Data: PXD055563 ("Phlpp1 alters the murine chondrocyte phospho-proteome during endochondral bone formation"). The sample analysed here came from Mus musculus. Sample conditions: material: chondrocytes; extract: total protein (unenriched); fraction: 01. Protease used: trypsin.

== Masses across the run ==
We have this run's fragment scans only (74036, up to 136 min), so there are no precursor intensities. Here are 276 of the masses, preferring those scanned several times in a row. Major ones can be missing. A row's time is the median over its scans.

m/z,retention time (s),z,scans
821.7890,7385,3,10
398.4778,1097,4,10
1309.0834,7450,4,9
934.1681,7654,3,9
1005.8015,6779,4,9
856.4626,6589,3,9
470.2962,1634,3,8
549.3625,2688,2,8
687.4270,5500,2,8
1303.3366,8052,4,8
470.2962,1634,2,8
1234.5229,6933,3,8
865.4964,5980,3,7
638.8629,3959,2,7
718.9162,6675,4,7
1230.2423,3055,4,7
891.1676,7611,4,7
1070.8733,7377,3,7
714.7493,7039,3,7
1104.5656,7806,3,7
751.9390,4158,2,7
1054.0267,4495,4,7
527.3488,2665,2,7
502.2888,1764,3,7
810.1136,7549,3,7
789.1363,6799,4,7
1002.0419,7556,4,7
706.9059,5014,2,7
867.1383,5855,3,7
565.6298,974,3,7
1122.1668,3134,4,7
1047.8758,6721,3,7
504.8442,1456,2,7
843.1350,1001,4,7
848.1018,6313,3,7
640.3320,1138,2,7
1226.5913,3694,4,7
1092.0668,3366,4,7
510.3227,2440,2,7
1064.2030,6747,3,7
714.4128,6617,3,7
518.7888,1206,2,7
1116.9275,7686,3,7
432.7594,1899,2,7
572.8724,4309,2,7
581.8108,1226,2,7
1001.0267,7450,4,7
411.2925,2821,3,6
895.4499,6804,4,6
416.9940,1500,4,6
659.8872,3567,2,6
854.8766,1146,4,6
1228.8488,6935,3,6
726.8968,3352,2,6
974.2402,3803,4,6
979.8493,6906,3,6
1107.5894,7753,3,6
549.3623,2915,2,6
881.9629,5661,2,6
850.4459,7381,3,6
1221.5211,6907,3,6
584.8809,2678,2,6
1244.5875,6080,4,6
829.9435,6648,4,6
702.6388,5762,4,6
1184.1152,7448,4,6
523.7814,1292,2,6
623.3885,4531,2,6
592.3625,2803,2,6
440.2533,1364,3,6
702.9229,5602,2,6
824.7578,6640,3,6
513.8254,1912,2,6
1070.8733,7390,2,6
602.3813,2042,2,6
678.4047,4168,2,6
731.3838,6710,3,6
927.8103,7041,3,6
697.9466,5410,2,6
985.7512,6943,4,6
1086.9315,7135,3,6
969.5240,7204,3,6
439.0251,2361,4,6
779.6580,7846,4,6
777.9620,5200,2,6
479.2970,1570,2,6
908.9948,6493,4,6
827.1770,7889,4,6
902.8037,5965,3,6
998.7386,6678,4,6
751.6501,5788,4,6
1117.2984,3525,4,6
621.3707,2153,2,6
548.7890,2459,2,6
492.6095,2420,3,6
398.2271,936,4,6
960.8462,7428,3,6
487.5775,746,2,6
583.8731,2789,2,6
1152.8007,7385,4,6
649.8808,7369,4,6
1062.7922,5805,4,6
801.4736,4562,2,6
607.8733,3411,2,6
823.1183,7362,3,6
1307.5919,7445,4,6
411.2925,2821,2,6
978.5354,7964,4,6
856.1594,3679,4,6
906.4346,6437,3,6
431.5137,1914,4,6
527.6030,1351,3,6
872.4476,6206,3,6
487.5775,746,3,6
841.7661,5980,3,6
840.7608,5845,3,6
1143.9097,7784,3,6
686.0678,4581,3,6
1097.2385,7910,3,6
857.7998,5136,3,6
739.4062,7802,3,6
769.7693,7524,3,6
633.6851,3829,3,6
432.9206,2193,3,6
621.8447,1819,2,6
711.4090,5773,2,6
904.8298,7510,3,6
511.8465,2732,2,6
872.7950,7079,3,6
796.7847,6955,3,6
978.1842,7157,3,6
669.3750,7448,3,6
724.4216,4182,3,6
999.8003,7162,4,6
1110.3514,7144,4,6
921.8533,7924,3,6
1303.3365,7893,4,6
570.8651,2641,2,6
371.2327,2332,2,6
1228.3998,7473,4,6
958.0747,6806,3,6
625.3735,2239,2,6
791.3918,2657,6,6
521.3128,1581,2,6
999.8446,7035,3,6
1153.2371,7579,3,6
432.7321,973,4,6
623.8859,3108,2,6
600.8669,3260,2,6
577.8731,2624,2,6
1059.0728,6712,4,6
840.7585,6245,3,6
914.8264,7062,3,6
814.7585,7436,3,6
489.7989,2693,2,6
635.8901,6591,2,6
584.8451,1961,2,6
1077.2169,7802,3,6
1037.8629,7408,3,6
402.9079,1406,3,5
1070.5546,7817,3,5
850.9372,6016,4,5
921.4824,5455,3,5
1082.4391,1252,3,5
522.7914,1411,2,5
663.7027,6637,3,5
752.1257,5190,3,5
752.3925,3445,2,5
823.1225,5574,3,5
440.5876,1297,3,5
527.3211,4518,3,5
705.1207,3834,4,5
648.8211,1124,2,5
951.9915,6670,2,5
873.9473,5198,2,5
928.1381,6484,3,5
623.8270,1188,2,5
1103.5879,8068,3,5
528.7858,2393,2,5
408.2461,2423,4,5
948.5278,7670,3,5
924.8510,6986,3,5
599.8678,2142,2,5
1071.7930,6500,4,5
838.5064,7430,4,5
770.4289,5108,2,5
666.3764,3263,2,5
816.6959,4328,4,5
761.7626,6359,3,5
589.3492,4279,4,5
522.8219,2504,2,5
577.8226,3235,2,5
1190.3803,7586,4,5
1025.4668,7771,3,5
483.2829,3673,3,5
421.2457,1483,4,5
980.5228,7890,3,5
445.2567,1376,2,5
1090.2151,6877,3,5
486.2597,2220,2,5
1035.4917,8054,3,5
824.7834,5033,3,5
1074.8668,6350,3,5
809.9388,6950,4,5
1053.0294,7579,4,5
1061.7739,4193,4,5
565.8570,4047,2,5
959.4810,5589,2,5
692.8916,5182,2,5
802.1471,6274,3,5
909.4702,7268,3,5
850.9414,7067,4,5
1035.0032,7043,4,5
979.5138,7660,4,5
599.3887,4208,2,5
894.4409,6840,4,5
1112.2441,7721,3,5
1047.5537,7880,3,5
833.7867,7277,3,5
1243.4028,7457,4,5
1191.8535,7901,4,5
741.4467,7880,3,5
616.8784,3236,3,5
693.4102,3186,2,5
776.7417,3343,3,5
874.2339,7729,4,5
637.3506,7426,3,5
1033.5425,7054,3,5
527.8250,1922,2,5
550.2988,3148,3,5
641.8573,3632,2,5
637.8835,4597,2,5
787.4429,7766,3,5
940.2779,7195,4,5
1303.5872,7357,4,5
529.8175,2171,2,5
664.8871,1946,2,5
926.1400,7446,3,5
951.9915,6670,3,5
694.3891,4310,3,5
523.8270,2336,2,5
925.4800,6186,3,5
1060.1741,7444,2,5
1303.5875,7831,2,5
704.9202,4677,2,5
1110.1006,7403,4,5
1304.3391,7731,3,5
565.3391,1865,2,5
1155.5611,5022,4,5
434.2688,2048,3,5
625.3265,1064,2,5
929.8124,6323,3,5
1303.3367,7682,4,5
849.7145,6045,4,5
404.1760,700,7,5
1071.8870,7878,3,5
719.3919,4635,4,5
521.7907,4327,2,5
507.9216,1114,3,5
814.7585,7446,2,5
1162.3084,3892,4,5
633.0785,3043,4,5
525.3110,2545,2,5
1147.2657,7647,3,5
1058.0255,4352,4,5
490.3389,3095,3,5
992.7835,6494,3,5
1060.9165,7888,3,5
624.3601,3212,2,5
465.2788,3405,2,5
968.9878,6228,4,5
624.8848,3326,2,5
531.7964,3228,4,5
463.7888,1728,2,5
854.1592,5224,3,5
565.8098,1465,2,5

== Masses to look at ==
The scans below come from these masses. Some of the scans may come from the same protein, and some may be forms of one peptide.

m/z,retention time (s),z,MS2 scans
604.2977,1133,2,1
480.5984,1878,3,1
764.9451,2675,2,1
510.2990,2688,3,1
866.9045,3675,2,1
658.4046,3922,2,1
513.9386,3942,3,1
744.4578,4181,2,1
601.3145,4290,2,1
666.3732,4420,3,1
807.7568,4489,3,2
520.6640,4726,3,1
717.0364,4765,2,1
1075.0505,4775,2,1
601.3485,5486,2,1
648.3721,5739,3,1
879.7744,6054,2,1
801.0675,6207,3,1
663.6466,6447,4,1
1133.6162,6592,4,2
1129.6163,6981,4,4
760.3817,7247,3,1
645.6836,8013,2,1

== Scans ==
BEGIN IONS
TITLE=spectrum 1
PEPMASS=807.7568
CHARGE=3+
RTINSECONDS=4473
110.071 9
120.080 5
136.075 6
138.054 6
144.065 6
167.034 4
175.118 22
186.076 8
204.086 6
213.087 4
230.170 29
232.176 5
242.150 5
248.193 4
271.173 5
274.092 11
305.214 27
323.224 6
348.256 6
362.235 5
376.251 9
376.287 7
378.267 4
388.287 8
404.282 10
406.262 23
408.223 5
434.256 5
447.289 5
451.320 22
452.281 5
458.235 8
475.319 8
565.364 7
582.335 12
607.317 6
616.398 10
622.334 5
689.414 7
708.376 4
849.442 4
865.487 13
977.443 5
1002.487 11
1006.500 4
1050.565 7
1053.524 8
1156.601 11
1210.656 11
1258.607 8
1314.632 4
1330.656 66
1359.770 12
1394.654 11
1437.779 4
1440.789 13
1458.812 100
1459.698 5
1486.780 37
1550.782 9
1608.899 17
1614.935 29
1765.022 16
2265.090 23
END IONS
Sequence: unknown

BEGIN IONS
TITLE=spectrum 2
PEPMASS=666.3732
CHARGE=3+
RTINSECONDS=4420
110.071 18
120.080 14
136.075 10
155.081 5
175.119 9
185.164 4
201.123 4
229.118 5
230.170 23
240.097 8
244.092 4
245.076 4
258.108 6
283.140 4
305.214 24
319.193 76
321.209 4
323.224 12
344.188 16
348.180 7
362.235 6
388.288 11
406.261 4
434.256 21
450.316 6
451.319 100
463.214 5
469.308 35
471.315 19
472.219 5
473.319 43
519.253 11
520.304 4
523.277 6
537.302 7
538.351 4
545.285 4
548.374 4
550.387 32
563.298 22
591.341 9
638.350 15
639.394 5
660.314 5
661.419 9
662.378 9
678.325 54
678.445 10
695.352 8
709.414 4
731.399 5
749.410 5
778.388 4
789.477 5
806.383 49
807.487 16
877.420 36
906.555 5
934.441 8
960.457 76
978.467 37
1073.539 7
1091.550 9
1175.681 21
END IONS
Sequence: (tmtpro)-EEDQATLVEQVK(tmtpro) [high, 99%]
Protein: Serine/Arginine-related protein 53 (Rsrc1, Q9DBU6)
Marked peaks: 201.123: internal VE-CO; 229.118: internal VE; 240.097: internal EQ-H2O; 244.092: internal DQ; 245.076: internal ED; 258.108: internal EQ; 305.214: intact tag; 406.261: a1; 434.256: b1; 451.319: y1; 545.285: b2-H2O; 550.387: y2; 563.298: b2; 660.314: b3-H2O; 661.419: y3-NH3; 678.325: b3; 678.445: y3; 778.388: a4; 789.477: y4-H2O; 806.383: b4; 807.487: y4; 877.420: b5; 906.555: y5; 960.457: b6-H2O; 978.467: b6; 1073.539: b7-H2O; 1091.550: b7
Apparently also in the isolation window: (tmtpro)-GTGAASFDEFGNSK(tmtpro)/3 at m/z 666.01, with 520.304: b3; 538.351: y2; 591.341: b4; 662.378: b5; 709.414: y4; 749.410: b6

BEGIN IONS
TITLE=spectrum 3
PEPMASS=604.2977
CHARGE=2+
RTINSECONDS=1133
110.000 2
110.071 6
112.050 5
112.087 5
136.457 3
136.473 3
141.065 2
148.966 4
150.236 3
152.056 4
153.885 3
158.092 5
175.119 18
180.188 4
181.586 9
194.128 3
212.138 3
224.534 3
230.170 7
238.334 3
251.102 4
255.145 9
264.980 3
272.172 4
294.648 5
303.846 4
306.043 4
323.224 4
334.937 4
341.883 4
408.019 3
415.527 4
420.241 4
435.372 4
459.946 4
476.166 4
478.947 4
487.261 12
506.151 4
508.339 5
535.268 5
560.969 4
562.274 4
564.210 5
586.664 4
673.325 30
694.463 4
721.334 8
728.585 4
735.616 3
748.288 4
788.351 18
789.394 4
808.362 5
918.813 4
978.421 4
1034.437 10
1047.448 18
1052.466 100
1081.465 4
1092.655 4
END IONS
Sequence: (tmtpro)-DDGESQPR [high, 99%]
Protein: 182 kDa tankyrase-1-binding protein (Tnks1bp1, P58871)
Marked peaks: 112.087: imm. R-NH3; 158.092: y1-NH3; 175.119: y1; 255.145: y2-NH3; 272.172: y2; 420.241: b1; 487.261: y4; 535.268: b2; 673.325: y6; 721.334: b4; 788.351: y7; 808.362: b5

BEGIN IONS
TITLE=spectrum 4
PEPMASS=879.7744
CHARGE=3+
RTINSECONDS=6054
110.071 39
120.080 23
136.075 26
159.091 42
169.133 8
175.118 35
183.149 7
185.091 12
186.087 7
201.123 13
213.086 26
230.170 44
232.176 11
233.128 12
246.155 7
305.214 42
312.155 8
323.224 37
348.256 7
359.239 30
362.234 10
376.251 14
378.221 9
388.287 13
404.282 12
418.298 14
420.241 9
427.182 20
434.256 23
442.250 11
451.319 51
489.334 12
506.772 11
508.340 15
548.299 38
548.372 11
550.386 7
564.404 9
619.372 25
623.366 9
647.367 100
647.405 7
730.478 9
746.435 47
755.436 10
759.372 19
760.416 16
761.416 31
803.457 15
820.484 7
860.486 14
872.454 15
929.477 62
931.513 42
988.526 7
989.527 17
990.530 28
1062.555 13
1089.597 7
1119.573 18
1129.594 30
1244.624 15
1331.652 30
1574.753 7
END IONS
Sequence: (tmtpro)-ENVVGQMGWSDSLGLNNGDLAR as its M+1 isotope [high, 99%]
Protein: 182 kDa tankyrase-1-binding protein (Tnks1bp1, P58871)
Marked peaks: 159.091: imm. W; 175.118: y1; 186.087: internal GQ; 201.123: internal SL; 246.155: y2; 305.214: intact tag; 359.239: y3; 434.256: b1; 548.299: b2; 619.372: a3; 647.367: b3; 746.435: b4; 759.372: y7; 803.457: b5; 872.454: y8; 929.477: y9; 931.513: b6; 1062.555: b7; 1119.573: b8; 1129.594: y11; 1244.624: y12; 1331.652: y13; 1574.753: y15

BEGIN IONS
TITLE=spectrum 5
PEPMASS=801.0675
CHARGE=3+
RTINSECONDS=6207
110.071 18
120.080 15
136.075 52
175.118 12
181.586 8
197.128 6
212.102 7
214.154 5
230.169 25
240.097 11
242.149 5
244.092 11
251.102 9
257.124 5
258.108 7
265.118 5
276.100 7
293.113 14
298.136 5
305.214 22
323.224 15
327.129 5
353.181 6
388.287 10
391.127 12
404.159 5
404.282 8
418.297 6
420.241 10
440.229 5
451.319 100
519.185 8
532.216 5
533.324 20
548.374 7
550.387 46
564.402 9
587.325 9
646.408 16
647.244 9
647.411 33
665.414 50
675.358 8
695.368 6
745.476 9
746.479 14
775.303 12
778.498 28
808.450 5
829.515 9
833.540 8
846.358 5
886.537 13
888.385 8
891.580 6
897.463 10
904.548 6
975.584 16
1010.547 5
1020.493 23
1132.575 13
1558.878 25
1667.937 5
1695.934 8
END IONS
Sequence: DQM(ox)QQQLSDYEQLLDVK(tmtpro) [high, 99%]
Protein: Lamin-B1 (Lmnb1, P14733)
Marked peaks: 136.075: imm. Y; 214.154: internal QL-CO; 240.097: internal EQ-H2O; 242.149: internal QL; 244.092: b2; 257.124: internal QQ; 258.108: internal EQ; 265.118: internal YE-CO; 276.100: internal QM(ox); 293.113: internal YE; 305.214: intact tag; 327.129: b3-CH4SO; 391.127: b3; 404.159: internal QM(ox)Q; 451.319: y1; 519.185: b4; 532.216: internal QM(ox)QQ; 550.387: y2; 647.244: b5; 665.414: y3; 775.303: b6; 778.498: y4; 888.385: b7; 891.580: y5

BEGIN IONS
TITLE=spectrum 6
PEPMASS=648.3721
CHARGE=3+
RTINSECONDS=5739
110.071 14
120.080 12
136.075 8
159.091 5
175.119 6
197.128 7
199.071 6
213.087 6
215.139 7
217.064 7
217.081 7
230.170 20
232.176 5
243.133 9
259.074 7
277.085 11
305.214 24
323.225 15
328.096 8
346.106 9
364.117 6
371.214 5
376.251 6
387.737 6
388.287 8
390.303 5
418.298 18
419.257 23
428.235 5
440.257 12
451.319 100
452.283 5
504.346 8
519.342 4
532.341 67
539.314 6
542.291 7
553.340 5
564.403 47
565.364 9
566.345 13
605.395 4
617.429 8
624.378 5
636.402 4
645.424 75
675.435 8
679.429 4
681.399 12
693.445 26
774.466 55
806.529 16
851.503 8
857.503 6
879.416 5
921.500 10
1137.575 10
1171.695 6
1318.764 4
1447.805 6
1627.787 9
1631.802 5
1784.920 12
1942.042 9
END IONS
Sequence: (tmtpro)-NLIEM(ox)SELEIK(tmtpro) [high, 99%]
Protein: Sorting nexin-5 (Snx5, Q9D8U8)
Marked peaks: 199.071: internal SE-H2O; 215.139: internal IE-CO; 217.081: internal SE; 243.133: internal IE; 259.074: internal EM(ox)-H2O; 277.085: internal EM(ox); 305.214: intact tag; 346.106: internal EM(ox)S-H2O; 364.117: internal EM(ox)S; 419.257: b1; 451.319: y1; 504.346: a2; 532.341: b2; 564.403: y2; 617.429: a3; 645.424: b3; 675.435: y3-H2O; 693.445: y3; 774.466: b4; 806.529: y4; 857.503: b5-CH4SO; 921.500: b5; 1137.575: b7

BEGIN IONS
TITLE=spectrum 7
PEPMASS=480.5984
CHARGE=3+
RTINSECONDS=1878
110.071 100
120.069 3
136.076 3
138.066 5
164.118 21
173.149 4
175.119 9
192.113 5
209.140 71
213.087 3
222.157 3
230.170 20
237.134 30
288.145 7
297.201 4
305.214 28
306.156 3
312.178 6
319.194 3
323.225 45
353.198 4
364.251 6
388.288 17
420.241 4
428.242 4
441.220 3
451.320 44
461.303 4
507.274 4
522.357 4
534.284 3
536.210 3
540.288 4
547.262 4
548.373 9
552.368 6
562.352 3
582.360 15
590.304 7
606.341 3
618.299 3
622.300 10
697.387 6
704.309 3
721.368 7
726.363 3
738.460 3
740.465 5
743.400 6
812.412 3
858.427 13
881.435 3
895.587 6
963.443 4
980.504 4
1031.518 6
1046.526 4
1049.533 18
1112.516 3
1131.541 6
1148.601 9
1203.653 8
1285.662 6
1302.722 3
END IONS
Sequence: (tmtpro)-HVSDDMK(tmtpro) [high, 98%]
Protein: Adenylyl cyclase-associated protein 1 (Cap1, P40124)
Marked peaks: 110.071: imm. H; 305.214: intact tag; 441.220: y5-H2O++; 451.320: y1; 582.360: y2; 697.387: y3; 743.400: b4; 812.412: y4; 858.427: b5; 881.435: y5-H2O; 980.504: y6-H2O

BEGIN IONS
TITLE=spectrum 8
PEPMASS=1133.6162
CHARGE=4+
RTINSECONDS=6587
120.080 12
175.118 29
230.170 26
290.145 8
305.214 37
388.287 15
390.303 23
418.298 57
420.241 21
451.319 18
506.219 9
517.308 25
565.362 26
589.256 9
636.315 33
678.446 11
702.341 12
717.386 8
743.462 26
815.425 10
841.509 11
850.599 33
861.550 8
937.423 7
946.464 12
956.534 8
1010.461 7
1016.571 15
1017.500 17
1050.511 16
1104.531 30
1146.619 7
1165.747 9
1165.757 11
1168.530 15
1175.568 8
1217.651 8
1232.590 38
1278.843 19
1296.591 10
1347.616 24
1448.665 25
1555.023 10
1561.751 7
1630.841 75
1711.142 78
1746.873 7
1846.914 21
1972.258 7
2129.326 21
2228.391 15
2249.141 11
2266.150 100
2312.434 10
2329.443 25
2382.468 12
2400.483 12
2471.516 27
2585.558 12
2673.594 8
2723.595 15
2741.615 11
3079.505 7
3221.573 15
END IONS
Sequence: (tmtpro)-LK(tmtpro)PAFIK(tmtpro)PYGTVTAANSSFLTDGASAMLIM(ox)SEDR [medium, 65%]; or (tmtpro)-LK(tmtpro)PAFIK(tmtpro)PYGTVTAANSSFLTDGASAM(ox)LIMSEDR [very low, 35%]
The doubt is over which residue is modified.
Protein: Trifunctional enzyme subunit beta, mitochondrial (Hadhb, Q99JY0)
Marked peaks (top candidate): 120.080: imm. F; 175.118: y1; 290.145: y2; 305.214: intact tag; 390.303: a1; 418.298: b1; 506.219: y4; 589.256: y5-CH4SO; 702.341: y6-CH4SO; 815.425: y7-CH4SO; 850.599: b2; 861.550: internal PAFIK(tmtpro); 946.464: y8-CH4SO; 1010.461: y8; 1017.500: y9-CH4SO; 1104.531: y10-CH4SO; 1165.757: b5; 1168.530: y10; 1175.568: y11-CH4SO; 1232.590: y12-CH4SO; 1278.843: b6; 1296.591: y12; 1347.616: y13-CH4SO; 1448.665: y14-CH4SO; 1561.751: y15-CH4SO; 1711.142: b7; 2129.326: b11; 2228.391: b12; 2312.434: b13-NH3; 2329.443: b13; 2382.468: b14-H2O; 2400.483: b14; 2471.516: b15; 2585.558: b16; 2741.615: b18-H2O

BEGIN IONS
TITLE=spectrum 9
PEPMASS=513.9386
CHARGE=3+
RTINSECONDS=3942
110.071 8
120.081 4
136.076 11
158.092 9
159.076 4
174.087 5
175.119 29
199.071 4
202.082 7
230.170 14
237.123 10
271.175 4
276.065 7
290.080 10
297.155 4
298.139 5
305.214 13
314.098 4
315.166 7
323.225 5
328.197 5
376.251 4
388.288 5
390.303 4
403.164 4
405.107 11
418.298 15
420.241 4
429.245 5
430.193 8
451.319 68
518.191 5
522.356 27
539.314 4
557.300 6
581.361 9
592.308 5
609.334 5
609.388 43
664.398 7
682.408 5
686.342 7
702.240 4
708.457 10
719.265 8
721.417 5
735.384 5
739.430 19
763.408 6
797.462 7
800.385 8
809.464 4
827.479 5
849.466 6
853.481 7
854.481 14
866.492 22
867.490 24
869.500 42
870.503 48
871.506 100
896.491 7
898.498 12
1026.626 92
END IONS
Sequence: NSLDC(cam)EIVSAK(tmtpro) [high, 99%]
Protein: Adenylyl cyclase-associated protein 1 (Cap1, P40124)
Marked peaks: 174.087: a2; 202.082: b2; 297.155: b3-H2O; 298.139: b3-NH3; 305.214: intact tag; 315.166: b3; 403.164: internal C(cam)EI; 405.107: internal DC(cam)E; 430.193: b4; 451.319: y1; 518.191: internal LDC(cam)E; 522.356: y2; 609.388: y3; 702.240: b6-NH3; 708.457: y4; 719.265: b6

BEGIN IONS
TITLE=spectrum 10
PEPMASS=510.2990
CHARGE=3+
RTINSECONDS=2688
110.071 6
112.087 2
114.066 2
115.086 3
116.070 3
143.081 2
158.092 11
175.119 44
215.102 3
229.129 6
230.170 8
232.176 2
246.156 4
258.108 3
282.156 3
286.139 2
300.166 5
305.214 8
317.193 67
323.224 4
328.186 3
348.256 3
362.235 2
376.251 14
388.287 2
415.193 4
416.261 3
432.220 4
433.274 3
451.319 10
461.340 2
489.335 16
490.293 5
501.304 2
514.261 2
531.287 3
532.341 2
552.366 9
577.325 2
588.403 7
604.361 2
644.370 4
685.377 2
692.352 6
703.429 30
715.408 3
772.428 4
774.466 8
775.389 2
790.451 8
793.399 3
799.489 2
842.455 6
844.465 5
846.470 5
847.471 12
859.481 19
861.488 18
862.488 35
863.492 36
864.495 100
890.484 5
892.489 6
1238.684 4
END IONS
Sequence: (tmtpro)-GQSDTAITK(tmtpro) [fairly high, 90%]
Protein: DNA replication licensing factor MCM4 (Mcm4, P49717)
Marked peaks: 305.214: intact tag; 362.235: b1; 451.319: y1; 490.293: b2; 552.366: y2; 577.325: b3; 692.352: b4; 775.389: b5-H2O; 793.399: b5
Apparently also in the isolation window: (tmtpro)-AIVDAAR/2 at m/z 510.31, with 175.119: y1; 246.156: y2; 317.193: y3; 432.220: y4; 489.335: b2; 531.287: y5; 588.403: b3; 644.370: y6; 703.429: b4; 774.466: b5

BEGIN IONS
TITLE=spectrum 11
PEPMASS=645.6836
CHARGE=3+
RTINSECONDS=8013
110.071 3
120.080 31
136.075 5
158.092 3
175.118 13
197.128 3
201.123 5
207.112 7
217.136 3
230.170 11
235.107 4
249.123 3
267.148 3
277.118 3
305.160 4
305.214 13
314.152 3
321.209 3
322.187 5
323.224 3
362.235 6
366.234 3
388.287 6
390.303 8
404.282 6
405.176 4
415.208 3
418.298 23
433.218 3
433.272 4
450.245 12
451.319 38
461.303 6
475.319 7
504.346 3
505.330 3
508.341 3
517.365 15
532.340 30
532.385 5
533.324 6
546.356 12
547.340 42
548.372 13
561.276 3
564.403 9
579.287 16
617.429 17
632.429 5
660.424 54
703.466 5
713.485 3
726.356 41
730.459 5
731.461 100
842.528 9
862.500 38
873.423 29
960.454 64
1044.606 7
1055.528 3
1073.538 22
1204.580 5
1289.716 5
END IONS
Sequence: (tmtpro)-LELAMLSFFEQFR [high, 99%]
Protein: Exportin-7 (Xpo7, Q9EPK7)
Marked peaks: 120.080: imm. F; 158.092: y1-NH3; 175.118: y1; 201.123: internal LS; 207.112: internal SF-CO; 235.107: internal SF; 249.123: internal FE-CO; 277.118: internal FE; 305.160: y2-NH3; 305.214: intact tag; 322.187: y2; 390.303: a1; 405.176: internal FEQ; 418.298: b1; 433.218: y3-NH3; 450.245: y3; 547.340: b2; 561.276: y4-H2O; 579.287: y4; 632.429: a3; 660.424: b3; 703.466: a4; 726.356: y5; 731.461: b4; 862.500: b5; 873.423: y6; 960.454: y7; 1044.606: b7-H2O; 1055.528: y8-H2O; 1073.538: y8; 1204.580: y9

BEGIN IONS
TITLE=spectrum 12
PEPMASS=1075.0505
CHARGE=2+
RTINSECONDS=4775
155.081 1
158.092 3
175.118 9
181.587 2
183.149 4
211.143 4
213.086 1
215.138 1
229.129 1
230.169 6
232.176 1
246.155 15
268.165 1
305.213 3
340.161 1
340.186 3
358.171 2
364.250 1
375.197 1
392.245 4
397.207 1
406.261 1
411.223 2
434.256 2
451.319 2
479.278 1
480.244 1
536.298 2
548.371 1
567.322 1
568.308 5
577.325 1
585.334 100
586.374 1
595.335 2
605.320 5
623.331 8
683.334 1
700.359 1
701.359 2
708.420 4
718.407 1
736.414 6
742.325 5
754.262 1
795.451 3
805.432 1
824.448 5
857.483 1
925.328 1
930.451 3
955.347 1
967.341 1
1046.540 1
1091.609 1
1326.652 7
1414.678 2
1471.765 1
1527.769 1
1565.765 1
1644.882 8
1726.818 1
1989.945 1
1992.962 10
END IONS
Sequence: (tmtpro)-SSGSLSPGLETEDPLEAR [high, 99%]
Protein: 182 kDa tankyrase-1-binding protein (Tnks1bp1, P58871)
Marked peaks: 155.081: internal PG; 158.092: y1-NH3; 175.118: y1; 183.149: internal PL-CO; 211.143: internal PL; 213.086: internal DP; 229.129: y2-NH3; 246.155: y2; 268.165: internal PGL; 305.213: intact tag; 340.186: internal PLE; 358.171: y3-NH3; 364.250: a1; 375.197: y3; 392.245: b1; 397.207: internal PGLE; 411.223: internal PLEA; 479.278: b2; 536.298: b3; 567.322: y5-H2O; 568.308: y5-NH3; 585.334: y5; 595.335: a4; 605.320: b4-H2O; 623.331: b4; 683.334: y6-NH3; 700.359: y6; 708.420: a5; 718.407: b5-H2O; 736.414: b5; 805.432: b6-H2O; 930.451: y8; 1326.652: y12

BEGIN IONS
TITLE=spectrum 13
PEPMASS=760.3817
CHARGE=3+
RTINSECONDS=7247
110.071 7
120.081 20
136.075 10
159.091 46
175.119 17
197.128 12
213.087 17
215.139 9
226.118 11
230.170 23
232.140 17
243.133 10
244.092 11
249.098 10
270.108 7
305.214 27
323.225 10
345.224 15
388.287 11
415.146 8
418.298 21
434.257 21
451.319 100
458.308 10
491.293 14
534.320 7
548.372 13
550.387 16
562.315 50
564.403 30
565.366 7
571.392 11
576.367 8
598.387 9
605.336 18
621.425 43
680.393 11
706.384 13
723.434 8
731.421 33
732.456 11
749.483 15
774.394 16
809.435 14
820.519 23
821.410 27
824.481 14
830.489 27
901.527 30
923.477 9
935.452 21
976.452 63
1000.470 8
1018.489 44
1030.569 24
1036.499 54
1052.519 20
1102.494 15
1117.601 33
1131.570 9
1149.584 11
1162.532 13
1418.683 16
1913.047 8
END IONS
Sequence: (tmtpro)-EQPDSDWSEAVC(cam)LLIGR [high, 99%]
Protein: Anaphase-promoting complex subunit 1 (Anapc1, P53995)
Marked peaks: 159.091: imm. W; 175.119: y1; 232.140: y2; 305.214: intact tag; 345.224: y3; 415.146: internal PDSD; 434.257: b1; 458.308: y4; 534.320: a2; 562.315: b2; 571.392: y5; 731.421: y6; 774.394: b4; 830.489: y7; 901.527: y8; 976.452: b6; 1030.569: y9; 1117.601: y10; 1162.532: b7

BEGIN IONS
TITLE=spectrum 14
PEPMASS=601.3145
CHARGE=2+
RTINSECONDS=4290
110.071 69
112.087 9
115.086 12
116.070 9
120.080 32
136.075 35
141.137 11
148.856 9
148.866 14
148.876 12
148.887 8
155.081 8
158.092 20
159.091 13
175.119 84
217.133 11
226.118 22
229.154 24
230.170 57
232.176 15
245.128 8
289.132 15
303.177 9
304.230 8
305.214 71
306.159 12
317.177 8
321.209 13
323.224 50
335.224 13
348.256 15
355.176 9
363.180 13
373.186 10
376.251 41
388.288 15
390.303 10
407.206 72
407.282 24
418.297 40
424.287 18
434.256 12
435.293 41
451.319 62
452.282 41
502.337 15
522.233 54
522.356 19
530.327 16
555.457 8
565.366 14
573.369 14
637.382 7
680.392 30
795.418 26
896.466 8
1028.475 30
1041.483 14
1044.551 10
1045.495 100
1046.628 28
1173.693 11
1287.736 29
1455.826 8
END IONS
Sequence: (tmtpro)-FIDDTMR [high, 99%]
Protein: 1-phosphatidylinositol 4,5-bisphosphate phosphodiesterase gamma-2 (Plcg2, Q8CIH5)
Marked peaks: 112.087: imm. R-NH3; 120.080: imm. F; 158.092: y1-NH3; 175.119: y1; 289.132: y2-NH3; 305.214: intact tag; 306.159: y2; 407.206: y3; 424.287: a1; 452.282: b1; 522.233: y4; 565.366: b2; 680.392: b3; 795.418: b4; 896.466: b5

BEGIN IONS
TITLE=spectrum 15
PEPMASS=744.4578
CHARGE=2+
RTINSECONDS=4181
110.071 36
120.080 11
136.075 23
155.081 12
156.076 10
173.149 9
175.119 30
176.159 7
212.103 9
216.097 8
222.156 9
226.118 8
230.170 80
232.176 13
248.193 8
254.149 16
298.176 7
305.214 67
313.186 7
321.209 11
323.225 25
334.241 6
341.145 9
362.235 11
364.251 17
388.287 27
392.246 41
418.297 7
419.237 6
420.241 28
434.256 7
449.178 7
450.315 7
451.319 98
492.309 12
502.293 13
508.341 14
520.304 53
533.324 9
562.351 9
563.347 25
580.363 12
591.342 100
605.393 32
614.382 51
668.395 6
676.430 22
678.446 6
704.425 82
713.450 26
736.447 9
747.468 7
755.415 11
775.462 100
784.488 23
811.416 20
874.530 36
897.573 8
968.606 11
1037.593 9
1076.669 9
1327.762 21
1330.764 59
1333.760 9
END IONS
Sequence: (tmtpro)-SQALAVYK(tmtpro) [high, 99%]
Protein: Anaphase-promoting complex subunit 1 (Anapc1, P53995)
Marked peaks: 136.075: imm. Y; 305.214: intact tag; 313.186: internal QAL; 364.251: a1; 392.246: b1; 451.319: y1; 492.309: a2; 502.293: b2-H2O; 520.304: b2; 563.347: a3; 591.342: b3; 614.382: y2; 676.430: a4; 704.425: b4; 713.450: y3; 747.468: a5; 775.462: b5; 784.488: y4; 874.530: b6; 897.573: y5; 968.606: y6; 1037.593: b7

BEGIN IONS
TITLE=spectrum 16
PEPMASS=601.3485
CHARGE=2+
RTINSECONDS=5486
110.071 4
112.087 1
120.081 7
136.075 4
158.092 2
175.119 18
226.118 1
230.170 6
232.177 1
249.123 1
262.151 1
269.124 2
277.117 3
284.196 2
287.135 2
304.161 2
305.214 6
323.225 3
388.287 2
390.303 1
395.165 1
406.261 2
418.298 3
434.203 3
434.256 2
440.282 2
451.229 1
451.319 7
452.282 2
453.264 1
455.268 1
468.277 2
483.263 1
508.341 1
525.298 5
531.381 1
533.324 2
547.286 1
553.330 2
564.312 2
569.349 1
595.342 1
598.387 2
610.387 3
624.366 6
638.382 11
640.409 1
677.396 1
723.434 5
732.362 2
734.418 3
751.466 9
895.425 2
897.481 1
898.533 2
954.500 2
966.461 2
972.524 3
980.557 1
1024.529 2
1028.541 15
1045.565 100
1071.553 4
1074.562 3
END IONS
Sequence: (tmtpro)-YGLLFER [high, 99%]
Protein: Anaphase-promoting complex subunit 1 (Anapc1, P53995)
Marked peaks: 112.087: imm. R-NH3; 120.081: imm. F; 136.075: imm. Y; 158.092: y1-NH3; 175.119: y1; 284.196: internal GLL; 287.135: y2-NH3; 304.161: y2; 305.214: intact tag; 434.203: y3-NH3; 440.282: a1; 451.229: y3; 468.277: b1; 525.298: b2; 547.286: y4-NH3; 564.312: y4; 610.387: a3; 638.382: b3; 677.396: y5; 734.418: y6; 751.466: b4; 898.533: b5

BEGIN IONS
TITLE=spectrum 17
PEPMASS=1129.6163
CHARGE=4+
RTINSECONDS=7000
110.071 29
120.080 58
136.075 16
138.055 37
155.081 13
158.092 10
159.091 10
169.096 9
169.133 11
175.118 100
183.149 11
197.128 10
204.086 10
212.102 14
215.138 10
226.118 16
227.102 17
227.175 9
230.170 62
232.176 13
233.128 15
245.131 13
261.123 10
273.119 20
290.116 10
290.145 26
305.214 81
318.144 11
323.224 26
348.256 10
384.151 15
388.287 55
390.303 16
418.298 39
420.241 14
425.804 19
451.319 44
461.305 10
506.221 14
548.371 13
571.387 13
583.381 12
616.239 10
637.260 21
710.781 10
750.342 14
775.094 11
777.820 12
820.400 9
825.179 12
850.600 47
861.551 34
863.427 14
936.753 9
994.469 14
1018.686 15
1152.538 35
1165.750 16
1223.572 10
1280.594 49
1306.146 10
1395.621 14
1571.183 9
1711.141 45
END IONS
Sequence: (tmtpro)-LK(tmtpro)PAFIK(tmtpro)PYGTVTAANSSFLTDGASAMLIMSEDR [fairly high, 90%]
Protein: Trifunctional enzyme subunit beta, mitochondrial (Hadhb, Q99JY0)
Marked peaks: 120.080: imm. F; 136.075: imm. Y; 158.092: y1-NH3; 169.096: internal PA; 175.118: y1; 197.128: internal LT-H2O; 215.138: internal LT; 227.175: internal LI; 233.128: internal PY-CO; 245.131: internal ML; 261.123: internal PY; 273.119: y2-NH3; 290.116: internal SAM; 290.145: y2; 305.214: intact tag; 318.144: internal PYG; 390.303: a1; 418.298: b1; 425.804: b2++; 506.221: y4; 583.381: b5++; 637.260: y5; 750.342: y6; 850.600: b2; 861.551: internal PAFIK(tmtpro); 863.427: y7; 994.469: y8; 1018.686: b4; 1152.538: y10; 1165.750: b5; 1223.572: y11; 1280.594: y12; 1395.621: y13; 1711.141: b7

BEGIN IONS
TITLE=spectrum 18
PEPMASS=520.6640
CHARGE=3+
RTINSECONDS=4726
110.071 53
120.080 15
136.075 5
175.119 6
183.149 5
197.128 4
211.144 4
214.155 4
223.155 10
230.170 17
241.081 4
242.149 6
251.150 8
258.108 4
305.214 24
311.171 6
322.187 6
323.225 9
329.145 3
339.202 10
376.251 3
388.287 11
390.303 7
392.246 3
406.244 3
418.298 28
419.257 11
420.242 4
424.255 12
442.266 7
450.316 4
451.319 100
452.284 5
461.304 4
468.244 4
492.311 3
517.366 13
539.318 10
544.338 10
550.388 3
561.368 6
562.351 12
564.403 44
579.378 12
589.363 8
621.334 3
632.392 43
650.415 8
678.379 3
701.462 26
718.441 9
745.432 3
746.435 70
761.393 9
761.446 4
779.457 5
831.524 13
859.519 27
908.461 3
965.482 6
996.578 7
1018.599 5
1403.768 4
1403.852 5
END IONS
Sequence: (tmtpro)-LVDNIHIK(tmtpro) [high, 99%]
Protein: Ubiquitin carboxyl-terminal hydrolase 34 (Usp34, Q6ZQ93)
Marked peaks: 110.071: imm. H; 223.155: internal IH-CO; 251.150: internal IH; 305.214: intact tag; 329.145: internal VDN; 390.303: a1; 418.298: b1; 451.319: y1; 517.366: b2; 564.403: y2; 632.392: b3; 701.462: y3; 718.441: a4; 746.435: b4; 831.524: a5; 859.519: b5; 996.578: b6

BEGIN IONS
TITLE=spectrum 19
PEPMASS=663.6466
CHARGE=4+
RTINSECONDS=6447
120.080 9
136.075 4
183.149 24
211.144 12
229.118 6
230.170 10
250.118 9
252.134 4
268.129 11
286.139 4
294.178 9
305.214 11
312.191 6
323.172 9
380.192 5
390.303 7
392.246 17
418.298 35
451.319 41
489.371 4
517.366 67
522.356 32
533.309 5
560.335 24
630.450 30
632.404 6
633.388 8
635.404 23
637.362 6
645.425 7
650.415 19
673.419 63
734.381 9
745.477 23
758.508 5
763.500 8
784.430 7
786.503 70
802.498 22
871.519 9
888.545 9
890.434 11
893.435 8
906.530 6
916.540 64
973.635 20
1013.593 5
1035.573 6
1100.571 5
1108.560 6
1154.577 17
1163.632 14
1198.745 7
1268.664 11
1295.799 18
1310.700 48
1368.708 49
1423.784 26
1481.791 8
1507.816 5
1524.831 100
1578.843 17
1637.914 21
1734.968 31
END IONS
Sequence: (tmtpro)-SPALLPSTVEGPPGAPLLQAK(tmtpro) [high, 99%]
Protein: 182 kDa tankyrase-1-binding protein (Tnks1bp1, P58871)
Marked peaks: 252.134: internal GPP; 268.129: internal PST-H2O; 286.139: internal PST; 305.214: intact tag; 323.172: internal PPGA; 392.246: b1; 451.319: y1; 522.356: y2; 533.309: internal PPGAPL; 560.335: b3; 632.404: y3-H2O; 633.388: y3-NH3; 645.425: a4; 650.415: y3; 673.419: b4; 758.508: a5; 763.500: y4; 786.503: b5; 973.635: y6; 1198.745: y9; 1295.799: y10

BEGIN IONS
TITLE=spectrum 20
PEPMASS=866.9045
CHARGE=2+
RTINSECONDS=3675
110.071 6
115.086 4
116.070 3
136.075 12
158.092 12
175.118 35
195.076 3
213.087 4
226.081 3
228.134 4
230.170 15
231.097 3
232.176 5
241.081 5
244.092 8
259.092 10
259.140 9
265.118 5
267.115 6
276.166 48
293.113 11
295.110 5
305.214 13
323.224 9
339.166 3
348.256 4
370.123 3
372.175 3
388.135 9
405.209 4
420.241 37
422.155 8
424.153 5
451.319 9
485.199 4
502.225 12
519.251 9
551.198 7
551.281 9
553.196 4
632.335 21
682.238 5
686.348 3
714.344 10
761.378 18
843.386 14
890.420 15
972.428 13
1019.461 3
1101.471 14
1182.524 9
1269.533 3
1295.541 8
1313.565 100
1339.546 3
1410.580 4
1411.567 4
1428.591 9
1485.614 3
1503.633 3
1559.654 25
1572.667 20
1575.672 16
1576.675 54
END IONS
Sequence: (tmtpro)-N(deam)MYEEEINETR [high, 99%]
Protein: Lamin-B1 (Lmnb1, P14733)
Marked peaks: 136.075: imm. Y; 158.092: y1-NH3; 175.118: y1; 213.087: internal ET-H2O; 226.081: internal NE-H2O; 228.134: internal IN; 231.097: internal ET; 241.081: internal EE-H2O; 244.092: internal NE; 259.092: internal EE; 259.140: y2-NH3; 265.118: internal YE-CO; 267.115: internal MY-CO; 276.166: y2; 293.113: internal YE; 295.110: internal MY; 305.214: intact tag; 370.123: internal EEE-H2O; 372.175: internal EEI; 388.135: internal EEE; 405.209: y3; 420.241: b1; 422.155: internal YEE; 424.153: internal MYE; 502.225: y4-NH3; 519.251: y4; 551.198: internal YEEE; 551.281: b2; 553.196: internal MYEE; 632.335: y5; 686.348: a3; 714.344: b3; 761.378: y6; 843.386: b4; 890.420: y7; 972.428: b5; 1019.461: y8; 1101.471: b6; 1182.524: y9; 1313.565: y10

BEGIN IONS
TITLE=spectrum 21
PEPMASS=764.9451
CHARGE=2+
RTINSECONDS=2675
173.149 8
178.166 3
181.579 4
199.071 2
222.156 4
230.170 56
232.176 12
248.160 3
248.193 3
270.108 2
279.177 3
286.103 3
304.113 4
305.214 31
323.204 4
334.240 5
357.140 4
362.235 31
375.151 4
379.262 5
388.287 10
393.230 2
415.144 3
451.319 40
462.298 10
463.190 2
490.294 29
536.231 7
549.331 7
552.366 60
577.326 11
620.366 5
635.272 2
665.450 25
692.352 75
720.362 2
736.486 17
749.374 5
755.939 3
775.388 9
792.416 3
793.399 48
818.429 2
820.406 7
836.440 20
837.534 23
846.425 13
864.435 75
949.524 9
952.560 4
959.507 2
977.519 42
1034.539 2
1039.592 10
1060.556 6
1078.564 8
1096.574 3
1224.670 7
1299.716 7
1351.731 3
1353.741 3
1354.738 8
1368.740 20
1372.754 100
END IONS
The same neutral mass as scan 10, at another charge and at about the same time. The peaks in common include scan 10's b1, b2, b3, b4, b5, y1 and y2.
Sequence: (tmtpro)-GQSDTAITK(tmtpro) [high, 99%]
Protein: DNA replication licensing factor MCM4 (Mcm4, P49717)
Marked peaks: 286.103: internal SDT-H2O; 304.113: internal SDT; 305.214: intact tag; 334.240: a1; 362.235: b1; 375.151: internal SDTA; 451.319: y1; 462.298: a2; 490.294: b2; 549.331: a3; 552.366: y2; 577.326: b3; 665.450: y3; 692.352: b4; 736.486: y4; 755.939: p-H2O++; 775.388: b5-H2O; 793.399: b5; 836.440: a6; 837.534: y5; 846.425: b6-H2O; 864.435: b6; 949.524: a7; 952.560: y6; 959.507: b7-H2O; 977.519: b7; 1039.592: y7; 1060.556: b8-H2O; 1078.564: b8

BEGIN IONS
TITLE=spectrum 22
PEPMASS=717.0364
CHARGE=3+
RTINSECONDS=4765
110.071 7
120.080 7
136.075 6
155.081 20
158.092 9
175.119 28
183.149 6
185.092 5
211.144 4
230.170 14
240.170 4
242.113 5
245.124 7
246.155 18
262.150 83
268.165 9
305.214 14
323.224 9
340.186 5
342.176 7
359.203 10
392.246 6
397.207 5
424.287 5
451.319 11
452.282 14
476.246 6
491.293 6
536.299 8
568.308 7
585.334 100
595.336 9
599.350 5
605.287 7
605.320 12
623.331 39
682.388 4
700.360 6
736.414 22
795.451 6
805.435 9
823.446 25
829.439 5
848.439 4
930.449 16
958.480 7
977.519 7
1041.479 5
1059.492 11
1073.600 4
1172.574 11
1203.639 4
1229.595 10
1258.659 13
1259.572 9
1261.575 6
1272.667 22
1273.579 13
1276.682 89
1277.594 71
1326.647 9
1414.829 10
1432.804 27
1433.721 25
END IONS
Same neutral mass as scan 12, in a different charge state and at about the same time. The peaks in common include that scan's b4, b5, y1, y2, y5, y6, y8 and y12.
Sequence: (tmtpro)-SSGSLSPGLETEDPLEAR [high, 99%]
Protein: 182 kDa tankyrase-1-binding protein (Tnks1bp1, P58871)
Marked peaks: 158.092: y1-NH3; 175.119: y1; 242.113: internal SPG; 246.155: y2; 268.165: internal PGL; 305.214: intact tag; 340.186: internal PLE; 392.246: b1; 397.207: internal PGLE; 536.299: b3; 568.308: y5-NH3; 585.334: y5; 595.336: a4; 605.320: b4-H2O; 623.331: b4; 700.360: y6; 736.414: b5; 795.451: a6; 805.435: b6-H2O; 823.446: b6; 930.449: y8; 977.519: b8; 1041.479: y9-H2O; 1059.492: y9; 1172.574: y10; 1229.595: y11; 1326.647: y12
Apparently also in the isolation window: (tmtpro)-FFTEEVDSR/2 at m/z 717.37, with 262.150: y2; 476.246: y4; 599.350: b2; 605.287: y5; 829.439: b4; 958.480: b5

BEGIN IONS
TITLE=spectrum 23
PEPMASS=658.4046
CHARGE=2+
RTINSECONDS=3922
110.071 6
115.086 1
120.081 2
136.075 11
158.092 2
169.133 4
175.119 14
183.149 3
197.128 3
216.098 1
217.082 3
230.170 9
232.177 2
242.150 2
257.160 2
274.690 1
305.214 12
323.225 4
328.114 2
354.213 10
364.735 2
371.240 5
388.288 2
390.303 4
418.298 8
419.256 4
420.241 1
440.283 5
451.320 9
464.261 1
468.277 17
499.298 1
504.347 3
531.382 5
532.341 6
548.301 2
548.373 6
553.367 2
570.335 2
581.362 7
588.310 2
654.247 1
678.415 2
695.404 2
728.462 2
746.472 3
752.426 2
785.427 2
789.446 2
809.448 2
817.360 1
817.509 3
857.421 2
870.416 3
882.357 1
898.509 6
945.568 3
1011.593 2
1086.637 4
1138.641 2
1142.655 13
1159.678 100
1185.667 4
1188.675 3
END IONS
Sequence: (tmtpro)-LLQSAQPVR [high, 99%]
Protein: Anaphase-promoting complex subunit 1 (Anapc1, P53995)
Marked peaks: 158.092: y1-NH3; 175.119: y1; 257.160: y2-NH3; 305.214: intact tag; 354.213: y3-NH3; 371.240: y3; 390.303: a1; 418.298: b1; 499.298: y4; 531.382: b2; 570.335: y5; 728.462: b4-H2O; 746.472: b4; 785.427: y7; 817.509: b5; 898.509: y8; 945.568: b6

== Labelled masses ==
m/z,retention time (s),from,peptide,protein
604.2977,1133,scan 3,(tmtpro)-DDGESQPR,Tnks1bp1
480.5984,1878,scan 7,(tmtpro)-HVSDDMK(tmtpro),Cap1
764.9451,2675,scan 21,(tmtpro)-GQSDTAITK(tmtpro),Mcm4
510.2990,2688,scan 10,(tmtpro)-GQSDTAITK(tmtpro),Mcm4
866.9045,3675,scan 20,(tmtpro)-N(deam)MYEEEINETR,Lmnb1
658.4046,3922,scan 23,(tmtpro)-LLQSAQPVR,Anapc1
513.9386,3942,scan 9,NSLDC(cam)EIVSAK(tmtpro),Cap1
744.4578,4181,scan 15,(tmtpro)-SQALAVYK(tmtpro),Anapc1
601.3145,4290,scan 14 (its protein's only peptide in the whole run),(tmtpro)-FIDDTMR,Plcg2 (rests on one peptide)
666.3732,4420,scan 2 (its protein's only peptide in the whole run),(tmtpro)-EEDQATLVEQVK(tmtpro),Rsrc1 (rests on one peptide)
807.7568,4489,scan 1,unknown,-
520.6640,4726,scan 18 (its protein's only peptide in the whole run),(tmtpro)-LVDNIHIK(tmtpro),Usp34 (rests on one peptide)
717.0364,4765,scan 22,(tmtpro)-SSGSLSPGLETEDPLEAR,Tnks1bp1
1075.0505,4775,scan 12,(tmtpro)-SSGSLSPGLETEDPLEAR,Tnks1bp1
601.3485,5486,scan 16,(tmtpro)-YGLLFER,Anapc1
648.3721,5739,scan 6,(tmtpro)-NLIEM(ox)SELEIK(tmtpro),Snx5
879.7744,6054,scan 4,(tmtpro)-ENVVGQMGWSDSLGLNNGDLAR as its M+1 isotope,Tnks1bp1
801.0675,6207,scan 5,DQM(ox)QQQLSDYEQLLDVK(tmtpro),Lmnb1
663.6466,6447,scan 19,(tmtpro)-SPALLPSTVEGPPGAPLLQAK(tmtpro),Tnks1bp1
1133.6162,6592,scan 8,(tmtpro)-LK(tmtpro)PAFIK(tmtpro)PYGTVTAANSSFLTDGASAMLIM(ox)SEDR (site uncertain),Hadhb
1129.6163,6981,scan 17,(tmtpro)-LK(tmtpro)PAFIK(tmtpro)PYGTVTAANSSFLTDGASAMLIMSEDR,Hadhb
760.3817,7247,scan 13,(tmtpro)-EQPDSDWSEAVC(cam)LLIGR,Anapc1
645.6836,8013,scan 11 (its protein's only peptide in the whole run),(tmtpro)-LELAMLSFFEQFR,Xpo7 (rests on one peptide)

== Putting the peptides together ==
- Scans 3, 4, 12, 19 and 22: 4 peptides of 182 kDa tankyrase-1-binding protein (Tnks1bp1, P58871). These scans cover residues 560-588, 1179-1200 and 1370-1387 of its 1720 residues.
- Scans 5 and 20: 2 peptides of Lamin-B1 (Lmnb1, P14733). These scans cover residues 211-221 and 352-368 of its 588 residues.
- Scans 7 and 9: 2 peptides of Adenylyl cyclase-associated protein 1 (Cap1, P40124). These scans cover residues 272-278 and 422-432 of its 474 residues.
- Scans 13, 15, 16 and 23: 4 peptides of Anaphase-promoting complex subunit 1 (Anapc1, P53995). These scans cover residues 108-115, 185-191, 964-980 and 1040-1048 of its 1944 residues.